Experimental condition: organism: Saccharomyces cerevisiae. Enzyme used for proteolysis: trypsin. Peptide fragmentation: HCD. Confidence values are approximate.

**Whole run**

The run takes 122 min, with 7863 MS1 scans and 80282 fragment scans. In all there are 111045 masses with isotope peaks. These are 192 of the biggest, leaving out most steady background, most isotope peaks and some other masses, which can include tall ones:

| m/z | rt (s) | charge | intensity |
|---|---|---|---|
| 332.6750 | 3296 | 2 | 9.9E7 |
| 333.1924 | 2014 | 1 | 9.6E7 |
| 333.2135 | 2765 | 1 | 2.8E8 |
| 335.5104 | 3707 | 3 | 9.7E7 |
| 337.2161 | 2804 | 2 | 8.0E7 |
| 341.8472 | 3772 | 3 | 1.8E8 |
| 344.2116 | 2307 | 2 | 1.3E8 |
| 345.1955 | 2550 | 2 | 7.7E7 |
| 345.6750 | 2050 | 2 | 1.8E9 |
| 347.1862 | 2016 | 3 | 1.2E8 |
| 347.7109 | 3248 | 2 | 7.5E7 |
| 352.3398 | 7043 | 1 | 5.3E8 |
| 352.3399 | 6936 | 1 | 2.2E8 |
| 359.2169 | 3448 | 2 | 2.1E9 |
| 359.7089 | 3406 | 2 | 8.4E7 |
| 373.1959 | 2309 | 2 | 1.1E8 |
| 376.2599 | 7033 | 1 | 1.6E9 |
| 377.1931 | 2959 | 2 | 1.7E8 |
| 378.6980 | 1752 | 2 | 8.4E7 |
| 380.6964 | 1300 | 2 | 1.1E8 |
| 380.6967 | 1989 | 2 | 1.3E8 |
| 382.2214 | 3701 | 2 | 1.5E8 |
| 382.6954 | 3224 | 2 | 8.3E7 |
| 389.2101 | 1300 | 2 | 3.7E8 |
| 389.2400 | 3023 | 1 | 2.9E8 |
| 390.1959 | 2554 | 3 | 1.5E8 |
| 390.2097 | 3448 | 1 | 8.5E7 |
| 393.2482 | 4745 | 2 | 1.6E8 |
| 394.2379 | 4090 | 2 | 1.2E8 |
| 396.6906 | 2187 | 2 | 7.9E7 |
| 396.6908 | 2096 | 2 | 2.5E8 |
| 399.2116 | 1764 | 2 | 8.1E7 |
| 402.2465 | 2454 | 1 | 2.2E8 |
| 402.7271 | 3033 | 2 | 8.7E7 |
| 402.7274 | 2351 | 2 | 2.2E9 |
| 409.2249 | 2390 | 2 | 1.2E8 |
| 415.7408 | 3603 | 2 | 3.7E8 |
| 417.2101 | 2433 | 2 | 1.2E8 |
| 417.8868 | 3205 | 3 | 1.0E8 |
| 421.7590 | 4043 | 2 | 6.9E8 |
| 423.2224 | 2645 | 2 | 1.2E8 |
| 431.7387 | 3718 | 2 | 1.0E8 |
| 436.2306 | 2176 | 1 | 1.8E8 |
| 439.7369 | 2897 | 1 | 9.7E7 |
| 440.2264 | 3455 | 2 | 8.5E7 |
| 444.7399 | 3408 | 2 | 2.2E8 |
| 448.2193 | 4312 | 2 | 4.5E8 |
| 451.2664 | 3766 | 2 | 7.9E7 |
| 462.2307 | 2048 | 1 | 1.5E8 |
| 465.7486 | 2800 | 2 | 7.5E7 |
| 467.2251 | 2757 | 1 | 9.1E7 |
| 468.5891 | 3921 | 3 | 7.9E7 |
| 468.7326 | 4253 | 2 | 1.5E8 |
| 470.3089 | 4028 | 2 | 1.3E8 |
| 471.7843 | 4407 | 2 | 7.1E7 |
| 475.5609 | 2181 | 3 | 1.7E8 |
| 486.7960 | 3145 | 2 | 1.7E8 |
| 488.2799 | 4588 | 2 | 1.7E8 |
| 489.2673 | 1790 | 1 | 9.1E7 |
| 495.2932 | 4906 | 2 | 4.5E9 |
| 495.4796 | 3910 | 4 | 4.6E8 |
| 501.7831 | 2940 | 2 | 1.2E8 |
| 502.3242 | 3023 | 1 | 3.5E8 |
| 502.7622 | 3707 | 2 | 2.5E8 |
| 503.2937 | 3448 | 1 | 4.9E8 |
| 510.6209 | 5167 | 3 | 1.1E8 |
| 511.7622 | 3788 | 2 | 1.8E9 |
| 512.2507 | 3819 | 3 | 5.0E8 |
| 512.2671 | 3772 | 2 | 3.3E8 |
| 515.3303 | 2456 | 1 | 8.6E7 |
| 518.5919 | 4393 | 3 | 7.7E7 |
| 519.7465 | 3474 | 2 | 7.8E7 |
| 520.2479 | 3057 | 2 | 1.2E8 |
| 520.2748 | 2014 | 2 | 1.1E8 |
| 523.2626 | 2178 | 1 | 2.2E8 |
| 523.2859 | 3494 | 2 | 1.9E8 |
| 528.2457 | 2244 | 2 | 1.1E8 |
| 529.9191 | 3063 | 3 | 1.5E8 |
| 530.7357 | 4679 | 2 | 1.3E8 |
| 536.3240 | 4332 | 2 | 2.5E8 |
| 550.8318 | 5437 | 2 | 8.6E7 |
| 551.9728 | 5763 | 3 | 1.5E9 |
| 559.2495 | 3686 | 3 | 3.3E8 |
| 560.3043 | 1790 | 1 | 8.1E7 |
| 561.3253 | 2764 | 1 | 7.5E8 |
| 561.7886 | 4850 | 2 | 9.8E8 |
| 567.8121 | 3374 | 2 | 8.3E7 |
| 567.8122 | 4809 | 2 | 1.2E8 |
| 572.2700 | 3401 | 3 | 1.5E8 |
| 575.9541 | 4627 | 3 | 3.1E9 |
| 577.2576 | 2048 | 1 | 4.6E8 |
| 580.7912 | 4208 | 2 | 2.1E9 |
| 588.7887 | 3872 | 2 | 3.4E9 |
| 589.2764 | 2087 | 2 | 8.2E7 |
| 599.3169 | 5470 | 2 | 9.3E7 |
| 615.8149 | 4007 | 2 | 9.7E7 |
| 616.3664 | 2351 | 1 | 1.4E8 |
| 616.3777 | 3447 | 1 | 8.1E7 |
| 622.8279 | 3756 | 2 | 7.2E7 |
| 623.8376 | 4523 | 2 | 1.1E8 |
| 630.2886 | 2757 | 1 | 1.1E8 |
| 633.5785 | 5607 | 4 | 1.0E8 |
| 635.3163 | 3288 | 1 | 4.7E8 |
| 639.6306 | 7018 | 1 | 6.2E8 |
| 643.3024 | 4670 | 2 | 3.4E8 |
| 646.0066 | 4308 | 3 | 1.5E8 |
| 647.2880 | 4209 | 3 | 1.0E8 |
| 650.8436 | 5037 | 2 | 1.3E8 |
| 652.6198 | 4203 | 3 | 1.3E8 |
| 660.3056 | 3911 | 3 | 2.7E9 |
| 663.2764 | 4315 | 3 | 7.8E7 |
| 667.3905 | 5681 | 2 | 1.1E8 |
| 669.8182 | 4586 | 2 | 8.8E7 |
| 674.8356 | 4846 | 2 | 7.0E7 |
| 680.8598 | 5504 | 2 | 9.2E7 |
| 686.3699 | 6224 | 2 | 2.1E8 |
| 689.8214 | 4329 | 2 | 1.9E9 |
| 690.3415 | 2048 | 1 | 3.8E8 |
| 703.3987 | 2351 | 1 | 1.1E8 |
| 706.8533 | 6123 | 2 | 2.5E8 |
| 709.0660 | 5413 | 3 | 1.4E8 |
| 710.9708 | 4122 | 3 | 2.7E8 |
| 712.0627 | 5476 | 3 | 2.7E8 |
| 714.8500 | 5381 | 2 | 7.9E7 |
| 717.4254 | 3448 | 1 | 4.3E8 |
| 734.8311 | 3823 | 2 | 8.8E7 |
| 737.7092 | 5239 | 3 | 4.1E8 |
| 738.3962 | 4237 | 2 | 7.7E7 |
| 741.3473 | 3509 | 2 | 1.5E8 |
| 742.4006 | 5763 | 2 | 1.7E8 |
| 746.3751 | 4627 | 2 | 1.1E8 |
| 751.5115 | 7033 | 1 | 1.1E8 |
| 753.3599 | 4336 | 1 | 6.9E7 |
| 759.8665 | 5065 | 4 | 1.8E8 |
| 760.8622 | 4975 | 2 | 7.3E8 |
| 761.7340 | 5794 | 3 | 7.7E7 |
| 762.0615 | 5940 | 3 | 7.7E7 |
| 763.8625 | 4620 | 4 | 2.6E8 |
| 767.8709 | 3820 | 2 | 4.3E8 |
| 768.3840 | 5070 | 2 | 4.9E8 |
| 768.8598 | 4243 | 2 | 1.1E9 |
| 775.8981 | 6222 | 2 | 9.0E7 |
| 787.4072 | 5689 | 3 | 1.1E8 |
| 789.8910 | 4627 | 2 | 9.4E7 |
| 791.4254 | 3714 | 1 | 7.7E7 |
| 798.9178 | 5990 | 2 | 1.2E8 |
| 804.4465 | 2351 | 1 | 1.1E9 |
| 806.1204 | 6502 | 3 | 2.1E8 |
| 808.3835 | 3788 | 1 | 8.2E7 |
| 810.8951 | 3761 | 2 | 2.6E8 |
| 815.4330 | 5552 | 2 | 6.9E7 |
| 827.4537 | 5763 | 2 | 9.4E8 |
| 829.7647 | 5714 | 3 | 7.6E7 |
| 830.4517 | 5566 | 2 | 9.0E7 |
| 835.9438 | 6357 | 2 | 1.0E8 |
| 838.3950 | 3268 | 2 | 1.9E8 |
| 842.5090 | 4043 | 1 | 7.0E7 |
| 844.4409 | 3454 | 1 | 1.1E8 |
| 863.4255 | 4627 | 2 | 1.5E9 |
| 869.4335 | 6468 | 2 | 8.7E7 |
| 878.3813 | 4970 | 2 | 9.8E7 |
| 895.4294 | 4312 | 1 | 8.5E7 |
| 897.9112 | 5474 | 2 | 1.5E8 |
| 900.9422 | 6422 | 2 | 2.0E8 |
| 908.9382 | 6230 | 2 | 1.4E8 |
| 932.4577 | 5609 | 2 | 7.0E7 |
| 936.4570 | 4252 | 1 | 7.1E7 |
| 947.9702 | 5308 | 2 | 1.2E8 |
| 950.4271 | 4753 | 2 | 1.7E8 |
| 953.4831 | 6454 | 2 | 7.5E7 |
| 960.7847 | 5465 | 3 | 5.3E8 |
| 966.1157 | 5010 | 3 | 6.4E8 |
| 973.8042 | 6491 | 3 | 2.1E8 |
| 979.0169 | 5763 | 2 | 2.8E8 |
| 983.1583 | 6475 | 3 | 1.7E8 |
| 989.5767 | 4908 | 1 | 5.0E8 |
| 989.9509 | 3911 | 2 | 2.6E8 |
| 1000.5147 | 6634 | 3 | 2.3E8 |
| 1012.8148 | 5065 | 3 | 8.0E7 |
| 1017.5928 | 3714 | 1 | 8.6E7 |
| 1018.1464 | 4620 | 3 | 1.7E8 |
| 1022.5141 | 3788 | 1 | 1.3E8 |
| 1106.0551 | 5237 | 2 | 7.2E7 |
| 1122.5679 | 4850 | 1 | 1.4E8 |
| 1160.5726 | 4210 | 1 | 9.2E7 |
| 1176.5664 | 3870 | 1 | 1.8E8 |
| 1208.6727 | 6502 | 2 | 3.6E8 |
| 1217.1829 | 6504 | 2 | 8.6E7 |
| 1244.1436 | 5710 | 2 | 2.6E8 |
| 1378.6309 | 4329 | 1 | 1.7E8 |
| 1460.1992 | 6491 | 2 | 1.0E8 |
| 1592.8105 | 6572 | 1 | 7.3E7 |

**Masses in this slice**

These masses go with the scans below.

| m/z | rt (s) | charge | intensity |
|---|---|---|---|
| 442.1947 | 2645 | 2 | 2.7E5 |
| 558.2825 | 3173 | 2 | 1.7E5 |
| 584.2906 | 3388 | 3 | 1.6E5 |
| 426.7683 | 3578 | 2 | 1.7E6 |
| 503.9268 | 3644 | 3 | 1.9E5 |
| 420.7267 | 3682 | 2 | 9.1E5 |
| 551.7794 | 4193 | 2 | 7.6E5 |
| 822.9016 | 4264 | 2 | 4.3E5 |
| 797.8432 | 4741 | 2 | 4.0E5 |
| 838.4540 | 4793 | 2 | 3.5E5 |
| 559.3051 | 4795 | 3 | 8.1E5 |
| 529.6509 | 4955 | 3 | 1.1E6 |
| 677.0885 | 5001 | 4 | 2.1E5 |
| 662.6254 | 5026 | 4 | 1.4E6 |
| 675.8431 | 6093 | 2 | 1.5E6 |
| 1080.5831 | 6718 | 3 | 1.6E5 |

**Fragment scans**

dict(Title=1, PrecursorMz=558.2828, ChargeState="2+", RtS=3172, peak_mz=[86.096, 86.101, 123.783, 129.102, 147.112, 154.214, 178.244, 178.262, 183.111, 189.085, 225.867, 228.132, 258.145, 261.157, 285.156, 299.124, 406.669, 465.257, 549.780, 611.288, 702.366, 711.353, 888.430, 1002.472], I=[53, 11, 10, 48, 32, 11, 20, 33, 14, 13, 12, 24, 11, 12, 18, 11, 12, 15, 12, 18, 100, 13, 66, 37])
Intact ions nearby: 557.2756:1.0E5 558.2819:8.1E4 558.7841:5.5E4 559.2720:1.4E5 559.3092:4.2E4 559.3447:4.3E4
Ion assignments: 147.112 y1, 702.366 y6, 888.430 y8, 1002.472 y9, 228.132 b2, 285.156 b3, 129.102 y1-H2O, 258.145 y2-H2O, 86.096 imm L/I
Possible identities:
  INGEPISEEK 99%

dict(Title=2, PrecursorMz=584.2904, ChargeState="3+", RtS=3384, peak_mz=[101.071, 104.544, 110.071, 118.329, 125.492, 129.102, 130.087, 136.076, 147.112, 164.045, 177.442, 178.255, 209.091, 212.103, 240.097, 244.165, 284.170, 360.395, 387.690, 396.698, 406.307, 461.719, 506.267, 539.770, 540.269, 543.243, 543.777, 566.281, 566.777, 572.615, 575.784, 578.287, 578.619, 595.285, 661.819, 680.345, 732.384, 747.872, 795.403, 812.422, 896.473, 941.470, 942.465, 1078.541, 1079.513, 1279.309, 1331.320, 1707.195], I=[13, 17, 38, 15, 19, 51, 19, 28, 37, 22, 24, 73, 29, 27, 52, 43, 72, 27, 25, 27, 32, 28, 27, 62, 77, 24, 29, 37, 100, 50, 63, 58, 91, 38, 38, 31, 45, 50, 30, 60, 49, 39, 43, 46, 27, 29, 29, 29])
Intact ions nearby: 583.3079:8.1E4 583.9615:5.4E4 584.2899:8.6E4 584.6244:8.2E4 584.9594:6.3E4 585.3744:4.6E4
Ion assignments: 147.112 y1, 284.170 y2, 812.422 y7, 941.470 y8, 1078.541 y9, 539.770 y9²⁺, 661.819 y11²⁺, 747.872 y13²⁺, 129.102 y1-H2O, 130.087 y1-NH3, 595.285 y5-NH3, 795.403 y7-NH3, 240.097 b2-NH3, 396.698 b7-H2O²⁺, 101.071 a1, 578.287 parent-H2O³⁺, 578.619 parent-NH3³⁺, 110.071 imm H, 540.269 y9²⁺ M+1, 942.465 y8 M+1
Possible identities:
  QQTAMIHESLQAEHK 99%

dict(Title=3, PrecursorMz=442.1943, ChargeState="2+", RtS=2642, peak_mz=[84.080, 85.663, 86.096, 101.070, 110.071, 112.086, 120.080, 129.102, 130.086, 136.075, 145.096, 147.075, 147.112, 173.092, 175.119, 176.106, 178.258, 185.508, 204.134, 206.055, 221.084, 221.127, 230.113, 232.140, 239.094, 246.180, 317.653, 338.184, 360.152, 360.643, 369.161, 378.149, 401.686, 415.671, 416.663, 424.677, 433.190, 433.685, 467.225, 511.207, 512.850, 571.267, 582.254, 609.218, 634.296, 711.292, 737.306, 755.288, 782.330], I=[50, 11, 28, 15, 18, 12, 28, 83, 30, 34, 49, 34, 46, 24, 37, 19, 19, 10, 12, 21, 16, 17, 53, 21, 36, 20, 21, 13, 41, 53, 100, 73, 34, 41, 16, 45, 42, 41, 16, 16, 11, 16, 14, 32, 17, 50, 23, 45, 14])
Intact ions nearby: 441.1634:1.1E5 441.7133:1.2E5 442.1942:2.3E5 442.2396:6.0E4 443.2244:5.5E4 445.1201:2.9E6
Ion assignments: 175.119 y1, 338.184 y2, 467.225 y3, 582.254 y4, 711.292 y5, 782.330 y6, 173.092 b2, 145.096 a2, 433.190 parent-H2O²⁺, 112.086 imm R-NH3, 136.075 imm Y
Possible identities:
  TAEDEYR 95%

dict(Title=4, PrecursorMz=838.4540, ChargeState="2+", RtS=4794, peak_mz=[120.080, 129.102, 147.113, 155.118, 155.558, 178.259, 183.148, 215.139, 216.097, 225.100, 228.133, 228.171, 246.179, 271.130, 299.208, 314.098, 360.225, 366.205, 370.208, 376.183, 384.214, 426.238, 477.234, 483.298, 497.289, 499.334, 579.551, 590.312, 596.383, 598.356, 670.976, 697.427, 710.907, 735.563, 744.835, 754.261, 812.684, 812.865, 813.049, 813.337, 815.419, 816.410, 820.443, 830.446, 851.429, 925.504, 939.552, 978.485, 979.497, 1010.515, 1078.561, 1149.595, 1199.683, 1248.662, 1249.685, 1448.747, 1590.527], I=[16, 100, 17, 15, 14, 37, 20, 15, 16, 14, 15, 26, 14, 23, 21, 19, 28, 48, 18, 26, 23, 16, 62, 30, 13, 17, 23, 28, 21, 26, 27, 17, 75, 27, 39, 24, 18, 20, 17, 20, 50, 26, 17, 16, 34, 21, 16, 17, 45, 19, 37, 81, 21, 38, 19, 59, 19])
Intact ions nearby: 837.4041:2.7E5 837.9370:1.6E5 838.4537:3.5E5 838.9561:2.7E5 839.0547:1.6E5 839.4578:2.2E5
Ion assignments: 147.113 y1, 376.183 y3, 477.234 y4, 590.312 y5, 851.429 y7, 979.497 y8, 1078.561 y9, 1149.595 y10, 1248.662 y11, 1448.747 y13, 228.171 b2, 299.208 b3, 598.356 b6, 697.427 b7, 1199.683 b11, 129.102 y1-H2O, 120.080 imm F
Possible identities:
  KVAEVAVQNFITNDK 99%

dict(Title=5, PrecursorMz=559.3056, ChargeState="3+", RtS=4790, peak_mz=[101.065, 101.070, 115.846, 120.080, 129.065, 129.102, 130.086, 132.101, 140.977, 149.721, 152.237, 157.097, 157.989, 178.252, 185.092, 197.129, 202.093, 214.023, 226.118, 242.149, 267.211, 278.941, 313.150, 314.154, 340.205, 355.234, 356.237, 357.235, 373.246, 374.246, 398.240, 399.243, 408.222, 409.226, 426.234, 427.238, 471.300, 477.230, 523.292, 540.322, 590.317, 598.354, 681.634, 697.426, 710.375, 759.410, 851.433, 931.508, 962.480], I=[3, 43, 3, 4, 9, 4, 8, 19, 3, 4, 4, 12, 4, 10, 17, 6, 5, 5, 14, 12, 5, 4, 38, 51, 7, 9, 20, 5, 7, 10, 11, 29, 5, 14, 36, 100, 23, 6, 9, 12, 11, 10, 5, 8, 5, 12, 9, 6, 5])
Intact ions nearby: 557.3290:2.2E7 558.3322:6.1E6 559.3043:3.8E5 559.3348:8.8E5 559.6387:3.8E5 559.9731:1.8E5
Same neutral mass as scan 4, at another charge and at about the same time. Shared peaks include scan 4's b6, b7, y4, y5 and y7.
Ion assignments: 477.230 y4, 590.317 y5, 851.433 y7, 598.354 b6, 697.426 b7, 129.102 y1-H2O, 130.086 y1-NH3, 340.205 b7-H2O²⁺, 101.070 imm Q, 120.080 imm F
Possible identities:
  KVAEVAVQNFITNDK 90%

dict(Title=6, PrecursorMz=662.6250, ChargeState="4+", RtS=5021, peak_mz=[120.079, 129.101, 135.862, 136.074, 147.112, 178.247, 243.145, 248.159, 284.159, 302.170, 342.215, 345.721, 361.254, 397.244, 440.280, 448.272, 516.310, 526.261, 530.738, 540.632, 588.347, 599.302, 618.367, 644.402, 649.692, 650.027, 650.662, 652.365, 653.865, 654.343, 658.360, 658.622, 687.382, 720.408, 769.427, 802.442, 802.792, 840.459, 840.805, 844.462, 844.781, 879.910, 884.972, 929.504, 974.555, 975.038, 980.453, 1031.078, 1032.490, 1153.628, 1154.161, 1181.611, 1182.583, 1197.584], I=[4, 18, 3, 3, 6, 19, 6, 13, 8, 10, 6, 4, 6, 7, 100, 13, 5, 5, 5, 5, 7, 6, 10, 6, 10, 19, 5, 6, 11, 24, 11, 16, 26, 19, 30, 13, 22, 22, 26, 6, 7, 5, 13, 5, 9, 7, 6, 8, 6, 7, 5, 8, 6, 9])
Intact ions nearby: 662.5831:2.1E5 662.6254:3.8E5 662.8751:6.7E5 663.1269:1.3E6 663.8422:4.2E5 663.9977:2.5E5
Ion assignments: 440.280 y8²⁺, 618.367 y11²⁺, 802.442 y14²⁺, 649.692 y18³⁺, 687.382 y19³⁺, 720.408 y20³⁺, 1153.628 y21²⁺, 769.427 y21³⁺, 840.459 y23³⁺, 243.145 b2, 342.215 b3, 588.347 b5, 884.972 b16²⁺, 658.360 parent-NH3⁴⁺, 120.079 imm F, 650.027 y18³⁺ M+1
Possible identities:
  KNVFVIGATNRPDQIDPAILRPGR 90%

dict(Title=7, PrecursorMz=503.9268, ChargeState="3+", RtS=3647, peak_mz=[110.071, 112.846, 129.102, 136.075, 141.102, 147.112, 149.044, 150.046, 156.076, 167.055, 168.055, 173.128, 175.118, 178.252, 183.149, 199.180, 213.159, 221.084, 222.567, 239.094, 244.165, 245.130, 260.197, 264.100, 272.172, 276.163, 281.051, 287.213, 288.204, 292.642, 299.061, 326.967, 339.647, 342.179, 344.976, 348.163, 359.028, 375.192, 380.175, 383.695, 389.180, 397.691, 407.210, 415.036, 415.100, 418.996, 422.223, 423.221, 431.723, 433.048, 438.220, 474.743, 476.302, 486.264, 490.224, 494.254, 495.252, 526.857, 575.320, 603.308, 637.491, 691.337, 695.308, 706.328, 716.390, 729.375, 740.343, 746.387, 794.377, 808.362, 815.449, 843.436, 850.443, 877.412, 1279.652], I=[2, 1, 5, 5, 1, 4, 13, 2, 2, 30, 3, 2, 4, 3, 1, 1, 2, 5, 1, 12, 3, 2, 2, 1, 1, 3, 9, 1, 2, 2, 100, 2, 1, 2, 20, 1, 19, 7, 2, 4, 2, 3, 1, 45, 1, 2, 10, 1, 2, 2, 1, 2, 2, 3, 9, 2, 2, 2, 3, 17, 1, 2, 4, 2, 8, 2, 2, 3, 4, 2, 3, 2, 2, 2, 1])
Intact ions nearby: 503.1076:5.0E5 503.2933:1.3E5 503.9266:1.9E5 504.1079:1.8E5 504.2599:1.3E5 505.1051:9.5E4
Ion assignments: 175.118 y1, 490.224 y4, 603.308 y5, 716.390 y6, 695.308 b6, 794.377 b7, 397.691 b7²⁺, 339.647 b6-NH3²⁺, 389.180 b7-NH3²⁺, 110.071 imm H
Possible identities:
  HKDEGQVILDAER 98%

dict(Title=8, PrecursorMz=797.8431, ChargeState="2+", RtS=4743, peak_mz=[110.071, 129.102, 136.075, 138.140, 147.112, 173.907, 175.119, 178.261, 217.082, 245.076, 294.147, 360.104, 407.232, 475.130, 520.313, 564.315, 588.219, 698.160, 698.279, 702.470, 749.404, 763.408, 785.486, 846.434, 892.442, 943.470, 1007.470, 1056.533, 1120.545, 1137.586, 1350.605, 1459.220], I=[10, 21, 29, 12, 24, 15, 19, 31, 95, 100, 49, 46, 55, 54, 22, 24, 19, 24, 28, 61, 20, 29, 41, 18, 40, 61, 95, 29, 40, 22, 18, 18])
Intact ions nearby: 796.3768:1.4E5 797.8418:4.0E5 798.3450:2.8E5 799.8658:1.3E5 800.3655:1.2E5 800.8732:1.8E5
Ion assignments: 147.112 y1, 294.147 y2, 407.232 y3, 520.313 y4, 763.408 y6, 892.442 y7, 1007.470 y8, 1120.545 y9, 1350.605 y11, 245.076 b2, 360.104 b3, 475.130 b4, 588.219 b5, 129.102 y1-H2O, 943.470 y8-CH4SO, 217.082 a2
Possible identities:
  DEDDLDENELLM[Oxidation]K 99%

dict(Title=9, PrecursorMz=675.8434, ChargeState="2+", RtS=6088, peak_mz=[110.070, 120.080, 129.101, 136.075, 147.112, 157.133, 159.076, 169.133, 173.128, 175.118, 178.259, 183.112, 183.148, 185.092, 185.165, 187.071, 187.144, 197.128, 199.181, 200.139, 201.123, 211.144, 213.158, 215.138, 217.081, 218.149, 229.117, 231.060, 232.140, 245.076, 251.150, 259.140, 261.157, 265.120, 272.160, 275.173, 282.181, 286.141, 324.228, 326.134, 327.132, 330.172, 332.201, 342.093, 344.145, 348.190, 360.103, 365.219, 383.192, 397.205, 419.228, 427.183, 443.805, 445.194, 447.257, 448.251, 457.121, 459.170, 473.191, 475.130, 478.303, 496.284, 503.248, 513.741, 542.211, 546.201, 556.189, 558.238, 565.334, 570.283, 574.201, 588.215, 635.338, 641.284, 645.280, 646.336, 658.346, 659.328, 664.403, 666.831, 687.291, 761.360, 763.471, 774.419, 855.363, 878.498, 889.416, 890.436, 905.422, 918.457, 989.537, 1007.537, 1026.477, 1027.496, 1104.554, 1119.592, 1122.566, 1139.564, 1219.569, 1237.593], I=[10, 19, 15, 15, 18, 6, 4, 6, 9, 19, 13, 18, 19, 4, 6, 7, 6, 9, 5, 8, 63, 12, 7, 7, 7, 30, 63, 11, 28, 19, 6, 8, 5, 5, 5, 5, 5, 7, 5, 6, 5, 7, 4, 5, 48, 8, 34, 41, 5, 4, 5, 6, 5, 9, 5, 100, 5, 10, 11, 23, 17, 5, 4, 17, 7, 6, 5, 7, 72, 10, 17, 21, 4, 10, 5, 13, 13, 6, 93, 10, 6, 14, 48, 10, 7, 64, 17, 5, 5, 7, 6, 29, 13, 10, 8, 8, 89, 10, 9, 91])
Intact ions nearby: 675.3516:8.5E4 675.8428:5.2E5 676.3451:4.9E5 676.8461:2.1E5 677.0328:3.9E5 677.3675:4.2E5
Ion assignments: 147.112 y1, 218.149 y2, 365.219 y3, 478.303 y4, 565.334 y5, 664.403 y6, 763.471 y7, 878.498 y8, 1007.537 y9, 1122.566 y10, 1237.593 y11, 229.117 b2, 344.145 b3, 473.191 b4, 588.215 b5, 129.101 y1-H2O, 200.139 y2-H2O, 348.190 y3-NH3, 989.537 y9-H2O, 1104.554 y10-H2O, 326.134 b3-H2O, 201.123 a2, 445.194 a4, 666.831 parent-H2O²⁺, 217.081 DE-CO internal, 231.060 DD internal, 245.076 DE internal, 261.157 LF internal, 342.093 DDE-H2O internal, 360.103 DDE internal, 419.228 SLFA internal, 447.257 VSLF internal, 459.170 DEDV internal, 475.130 DDED internal, 120.080 imm F
Possible identities:
  IDDEDVVSLFAK 99%

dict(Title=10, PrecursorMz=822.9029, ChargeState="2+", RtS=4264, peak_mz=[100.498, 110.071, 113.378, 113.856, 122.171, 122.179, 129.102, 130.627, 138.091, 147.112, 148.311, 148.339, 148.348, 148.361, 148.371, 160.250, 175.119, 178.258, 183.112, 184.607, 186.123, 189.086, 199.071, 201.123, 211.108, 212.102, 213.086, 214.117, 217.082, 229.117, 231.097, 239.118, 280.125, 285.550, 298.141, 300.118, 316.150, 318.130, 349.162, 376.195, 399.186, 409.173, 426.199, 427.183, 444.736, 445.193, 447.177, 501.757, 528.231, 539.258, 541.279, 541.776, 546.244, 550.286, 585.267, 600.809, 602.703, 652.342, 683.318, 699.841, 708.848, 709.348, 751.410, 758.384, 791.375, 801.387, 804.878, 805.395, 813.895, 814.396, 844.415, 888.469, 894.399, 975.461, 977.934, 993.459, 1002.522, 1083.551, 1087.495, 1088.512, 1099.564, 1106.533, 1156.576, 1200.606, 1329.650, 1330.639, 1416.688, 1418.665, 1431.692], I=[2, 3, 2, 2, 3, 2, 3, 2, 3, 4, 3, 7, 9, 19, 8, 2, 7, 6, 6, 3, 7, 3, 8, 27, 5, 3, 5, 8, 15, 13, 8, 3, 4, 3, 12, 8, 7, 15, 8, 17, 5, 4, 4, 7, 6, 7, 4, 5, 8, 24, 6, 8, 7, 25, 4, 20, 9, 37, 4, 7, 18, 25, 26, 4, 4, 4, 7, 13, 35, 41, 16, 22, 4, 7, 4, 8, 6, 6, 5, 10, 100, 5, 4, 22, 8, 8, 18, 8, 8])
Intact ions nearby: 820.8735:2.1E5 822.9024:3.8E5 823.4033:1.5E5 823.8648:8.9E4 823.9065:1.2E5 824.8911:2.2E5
Ion assignments: 175.119 y1, 376.195 y3, 539.258 y4, 652.342 y5, 751.410 y6, 888.469 y7, 444.736 y7²⁺, 1002.522 y8, 501.757 y8²⁺, 1099.564 y9, 550.286 y9²⁺, 1200.606 y10, 600.809 y10²⁺, 1329.650 y11, 1416.688 y12, 708.848 y12²⁺, 758.384 y13²⁺, 229.117 b2, 316.150 b3, 445.193 b4, 546.244 b5, 894.399 b8, 993.459 b9, 1106.533 b10, 541.279 y9-H2O²⁺, 541.776 y9-NH3²⁺, 699.841 y12-H2O²⁺, 211.108 b2-H2O, 298.141 b3-H2O, 427.183 b4-H2O, 528.231 b5-H2O, 975.461 b9-H2O, 201.123 a2, 813.895 parent-H2O²⁺, 814.396 parent-NH3²⁺, 189.086 SE-CO internal, 199.071 SE-H2O internal, 212.102 PN internal, 213.086 ET-H2O internal, 217.082 SE internal, 231.097 ET internal, 300.118 SET-H2O internal, 318.130 SET internal, 349.162 PNH internal, 110.071 imm H, 709.348 y12²⁺ M+1
Possible identities:
  EVSETPNHVLYSNR 99%

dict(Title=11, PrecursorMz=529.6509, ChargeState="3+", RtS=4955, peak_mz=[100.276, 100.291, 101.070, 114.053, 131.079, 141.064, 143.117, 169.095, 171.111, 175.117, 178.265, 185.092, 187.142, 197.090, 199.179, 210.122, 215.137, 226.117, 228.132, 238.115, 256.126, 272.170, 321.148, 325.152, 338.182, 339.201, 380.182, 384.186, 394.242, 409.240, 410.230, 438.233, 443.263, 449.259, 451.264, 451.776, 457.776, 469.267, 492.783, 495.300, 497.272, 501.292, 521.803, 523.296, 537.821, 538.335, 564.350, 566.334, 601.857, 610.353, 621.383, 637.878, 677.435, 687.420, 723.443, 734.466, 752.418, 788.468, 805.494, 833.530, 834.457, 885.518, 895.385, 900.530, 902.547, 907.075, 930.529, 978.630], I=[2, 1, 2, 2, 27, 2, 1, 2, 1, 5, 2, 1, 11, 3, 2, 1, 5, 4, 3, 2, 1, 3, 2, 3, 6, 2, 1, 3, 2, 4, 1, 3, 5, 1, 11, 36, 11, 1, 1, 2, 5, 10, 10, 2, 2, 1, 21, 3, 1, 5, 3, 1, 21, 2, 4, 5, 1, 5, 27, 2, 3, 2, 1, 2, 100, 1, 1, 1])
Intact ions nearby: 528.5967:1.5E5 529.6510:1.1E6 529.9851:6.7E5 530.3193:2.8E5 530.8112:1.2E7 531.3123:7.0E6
Ion assignments: 175.117 y1, 272.170 y2, 621.383 y5, 734.466 y6, 833.530 y7, 537.821 y10²⁺, 566.334 y11²⁺, 601.857 y12²⁺, 215.137 b2, 610.353 b7, 902.547 y8-H2O, 451.776 y8-H2O²⁺, 495.300 b6-H2O, 187.142 a2, 143.117 VA-CO internal, 171.111 VA internal, 226.117 AGP internal
Possible identities:
  TIVAAGPGSVLVIHPR 99%

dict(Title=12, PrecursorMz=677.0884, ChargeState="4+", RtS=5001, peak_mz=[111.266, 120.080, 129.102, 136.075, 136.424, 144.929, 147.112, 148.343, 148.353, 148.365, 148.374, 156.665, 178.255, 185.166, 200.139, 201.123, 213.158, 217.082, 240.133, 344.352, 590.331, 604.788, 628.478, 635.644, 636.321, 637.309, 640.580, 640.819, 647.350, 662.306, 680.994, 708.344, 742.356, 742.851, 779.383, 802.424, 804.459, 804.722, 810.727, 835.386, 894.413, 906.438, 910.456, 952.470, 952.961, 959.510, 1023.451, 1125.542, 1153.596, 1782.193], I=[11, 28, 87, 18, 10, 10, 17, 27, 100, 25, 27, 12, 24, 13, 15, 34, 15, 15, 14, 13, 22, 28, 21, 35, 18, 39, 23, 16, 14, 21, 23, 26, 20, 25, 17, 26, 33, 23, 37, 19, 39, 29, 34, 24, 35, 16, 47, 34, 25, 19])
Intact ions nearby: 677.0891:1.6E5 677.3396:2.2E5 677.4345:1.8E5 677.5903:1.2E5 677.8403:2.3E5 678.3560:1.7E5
Ion assignments: 637.309 y5, 708.344 y6, 779.383 y7, 894.413 y8, 1023.451 y9, 604.788 y11²⁺, 662.306 y12²⁺, 952.470 y17²⁺, 680.994 y18³⁺, 810.727 y21³⁺, 802.424 b6, 647.350 b5-H2O, 120.080 imm F, 136.075 imm Y
Possible identities:
  FKELFHPEQLIN[Deamidated]GKEDAANNYAR 90%

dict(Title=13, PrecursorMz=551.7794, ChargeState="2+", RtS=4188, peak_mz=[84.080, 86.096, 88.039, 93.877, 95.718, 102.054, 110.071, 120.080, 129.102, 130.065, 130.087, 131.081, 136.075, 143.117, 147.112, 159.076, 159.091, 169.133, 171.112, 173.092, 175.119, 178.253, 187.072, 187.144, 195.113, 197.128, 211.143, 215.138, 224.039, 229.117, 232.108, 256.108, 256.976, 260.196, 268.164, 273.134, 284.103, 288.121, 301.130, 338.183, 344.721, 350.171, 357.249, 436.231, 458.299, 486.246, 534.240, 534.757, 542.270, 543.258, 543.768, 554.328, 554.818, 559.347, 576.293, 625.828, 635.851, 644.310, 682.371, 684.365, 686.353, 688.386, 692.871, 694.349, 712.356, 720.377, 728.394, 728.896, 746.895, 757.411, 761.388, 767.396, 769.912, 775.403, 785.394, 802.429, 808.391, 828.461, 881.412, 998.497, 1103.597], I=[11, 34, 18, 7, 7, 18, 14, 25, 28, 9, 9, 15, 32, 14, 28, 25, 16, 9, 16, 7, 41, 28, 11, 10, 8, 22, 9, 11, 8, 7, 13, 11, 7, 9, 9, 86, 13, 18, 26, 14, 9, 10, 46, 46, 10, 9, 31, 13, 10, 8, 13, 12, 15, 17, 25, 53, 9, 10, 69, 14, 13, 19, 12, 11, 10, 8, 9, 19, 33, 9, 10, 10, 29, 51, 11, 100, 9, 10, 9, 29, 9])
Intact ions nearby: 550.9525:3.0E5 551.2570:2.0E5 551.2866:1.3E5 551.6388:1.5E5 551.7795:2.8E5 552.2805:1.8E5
Ion assignments: 147.112 y1, 260.196 y2, 357.249 y3, 458.299 y4, 559.347 y5, 688.386 y6, 802.429 y7, 301.130 b2, 129.102 y1-H2O, 130.087 y1-NH3, 486.246 y8-NH3²⁺, 284.103 b2-NH3, 273.134 a2, 84.080 imm K-NH3, 86.096 imm L/I, 102.054 imm E, 159.091 imm W
Possible identities:
  NWNETTPLK 99%

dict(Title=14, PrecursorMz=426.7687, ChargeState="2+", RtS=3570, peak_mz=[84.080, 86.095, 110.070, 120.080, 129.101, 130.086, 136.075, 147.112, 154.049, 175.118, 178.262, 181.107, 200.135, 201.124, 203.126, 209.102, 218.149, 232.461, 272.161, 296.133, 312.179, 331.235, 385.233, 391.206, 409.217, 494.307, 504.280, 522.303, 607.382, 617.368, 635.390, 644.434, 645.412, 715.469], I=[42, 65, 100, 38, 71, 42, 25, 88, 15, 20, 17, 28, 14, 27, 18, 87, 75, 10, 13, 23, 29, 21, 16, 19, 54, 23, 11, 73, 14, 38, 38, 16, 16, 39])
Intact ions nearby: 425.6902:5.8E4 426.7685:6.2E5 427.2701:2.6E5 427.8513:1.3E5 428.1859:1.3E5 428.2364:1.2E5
Ion assignments: 147.112 y1, 218.149 y2, 331.235 y3, 644.434 y6, 715.469 y7, 209.102 b2, 296.133 b3, 409.217 b4, 522.303 b5, 635.390 b6, 129.101 y1-H2O, 130.086 y1-NH3, 201.124 y2-NH3, 391.206 b4-H2O, 617.368 b6-H2O, 181.107 a2, 494.307 a5, 272.161 ASL internal, 84.080 imm K-NH3, 86.095 imm L/I, 110.070 imm H
Possible identities:
  HASLILAK 99%

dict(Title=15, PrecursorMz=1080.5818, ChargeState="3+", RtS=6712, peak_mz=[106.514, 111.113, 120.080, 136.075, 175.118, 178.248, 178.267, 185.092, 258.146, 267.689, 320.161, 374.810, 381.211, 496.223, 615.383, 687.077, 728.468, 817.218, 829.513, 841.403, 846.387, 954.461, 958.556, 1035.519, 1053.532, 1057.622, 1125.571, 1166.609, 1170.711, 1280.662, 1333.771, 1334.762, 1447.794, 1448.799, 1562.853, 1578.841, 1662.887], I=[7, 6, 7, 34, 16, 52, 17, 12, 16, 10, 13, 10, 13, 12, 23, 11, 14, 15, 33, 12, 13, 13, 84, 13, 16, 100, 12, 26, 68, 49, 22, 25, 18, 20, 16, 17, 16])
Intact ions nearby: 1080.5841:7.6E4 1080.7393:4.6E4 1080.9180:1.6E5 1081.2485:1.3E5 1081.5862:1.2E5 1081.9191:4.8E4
Ion assignments: 175.118 y1, 615.383 y5, 728.468 y6, 829.513 y7, 958.556 y8, 1057.622 y9, 1170.711 y10, 1333.771 y11, 1447.794 y12, 1662.887 y14, 320.161 b3, 954.461 b9, 1053.532 b10, 1166.609 b11, 1280.662 b12, 1035.519 b19²⁺, 185.092 PS internal, 136.075 imm Y, 1448.799 y12 M+1
Possible identities:
  GVYLDAPTHVLNPSLTNNYLVETLVEIVR 99%

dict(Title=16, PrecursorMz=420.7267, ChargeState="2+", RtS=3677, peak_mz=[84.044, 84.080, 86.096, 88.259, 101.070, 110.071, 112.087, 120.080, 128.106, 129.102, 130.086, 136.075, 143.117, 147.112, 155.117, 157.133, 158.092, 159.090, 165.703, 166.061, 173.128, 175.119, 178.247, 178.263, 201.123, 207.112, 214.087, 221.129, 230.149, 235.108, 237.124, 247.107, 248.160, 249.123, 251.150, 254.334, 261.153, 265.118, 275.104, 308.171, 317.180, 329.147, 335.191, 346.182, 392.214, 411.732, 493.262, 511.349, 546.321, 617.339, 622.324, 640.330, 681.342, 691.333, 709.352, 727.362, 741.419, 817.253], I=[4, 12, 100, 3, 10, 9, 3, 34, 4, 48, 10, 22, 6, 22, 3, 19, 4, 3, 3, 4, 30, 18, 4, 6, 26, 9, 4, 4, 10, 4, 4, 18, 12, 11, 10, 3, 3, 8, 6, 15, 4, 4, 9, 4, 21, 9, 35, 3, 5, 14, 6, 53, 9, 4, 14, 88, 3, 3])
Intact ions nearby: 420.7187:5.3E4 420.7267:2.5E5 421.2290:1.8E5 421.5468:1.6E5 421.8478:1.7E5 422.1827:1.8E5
Ion assignments: 147.112 y1, 248.160 y2, 335.191 y3, 392.214 y4, 493.262 y5, 640.330 y6, 727.362 y7, 201.123 b2, 129.102 y1-H2O, 130.086 y1-NH3, 230.149 y2-H2O, 317.180 y3-H2O, 622.324 y6-H2O, 709.352 y7-H2O, 173.128 a2, 207.112 SF-CO internal, 221.129 FT-CO internal, 235.108 SF internal, 249.123 FT internal, 84.080 imm K-NH3, 86.096 imm L/I, 120.080 imm F
Possible identities:
  ISFTGSTK 99%

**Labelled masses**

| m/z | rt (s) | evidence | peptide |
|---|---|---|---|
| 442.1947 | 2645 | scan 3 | TAEDEYR |
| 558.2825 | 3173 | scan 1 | INGEPISEEK |
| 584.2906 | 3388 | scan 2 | QQTAMIHESLQAEHK |
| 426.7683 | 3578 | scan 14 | HASLILAK |
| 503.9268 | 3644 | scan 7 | HKDEGQVILDAER |
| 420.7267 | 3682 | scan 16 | ISFTGSTK |
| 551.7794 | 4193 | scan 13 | NWNETTPLK |
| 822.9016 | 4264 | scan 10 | EVSETPNHVLYSNR |
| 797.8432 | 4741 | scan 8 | DEDDLDENELLM[Oxidation]K |
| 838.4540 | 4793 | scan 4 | KVAEVAVQNFITNDK |
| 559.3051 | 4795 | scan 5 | KVAEVAVQNFITNDK |
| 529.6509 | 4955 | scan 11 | TIVAAGPGSVLVIHPR |
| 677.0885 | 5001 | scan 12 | FKELFHPEQLIN[Deamidated]GKEDAANNYAR |
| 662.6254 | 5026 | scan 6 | KNVFVIGATNRPDQIDPAILRPGR |
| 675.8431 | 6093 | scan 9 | IDDEDVVSLFAK |
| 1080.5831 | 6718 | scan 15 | GVYLDAPTHVLNPSLTNNYLVETLVEIVR |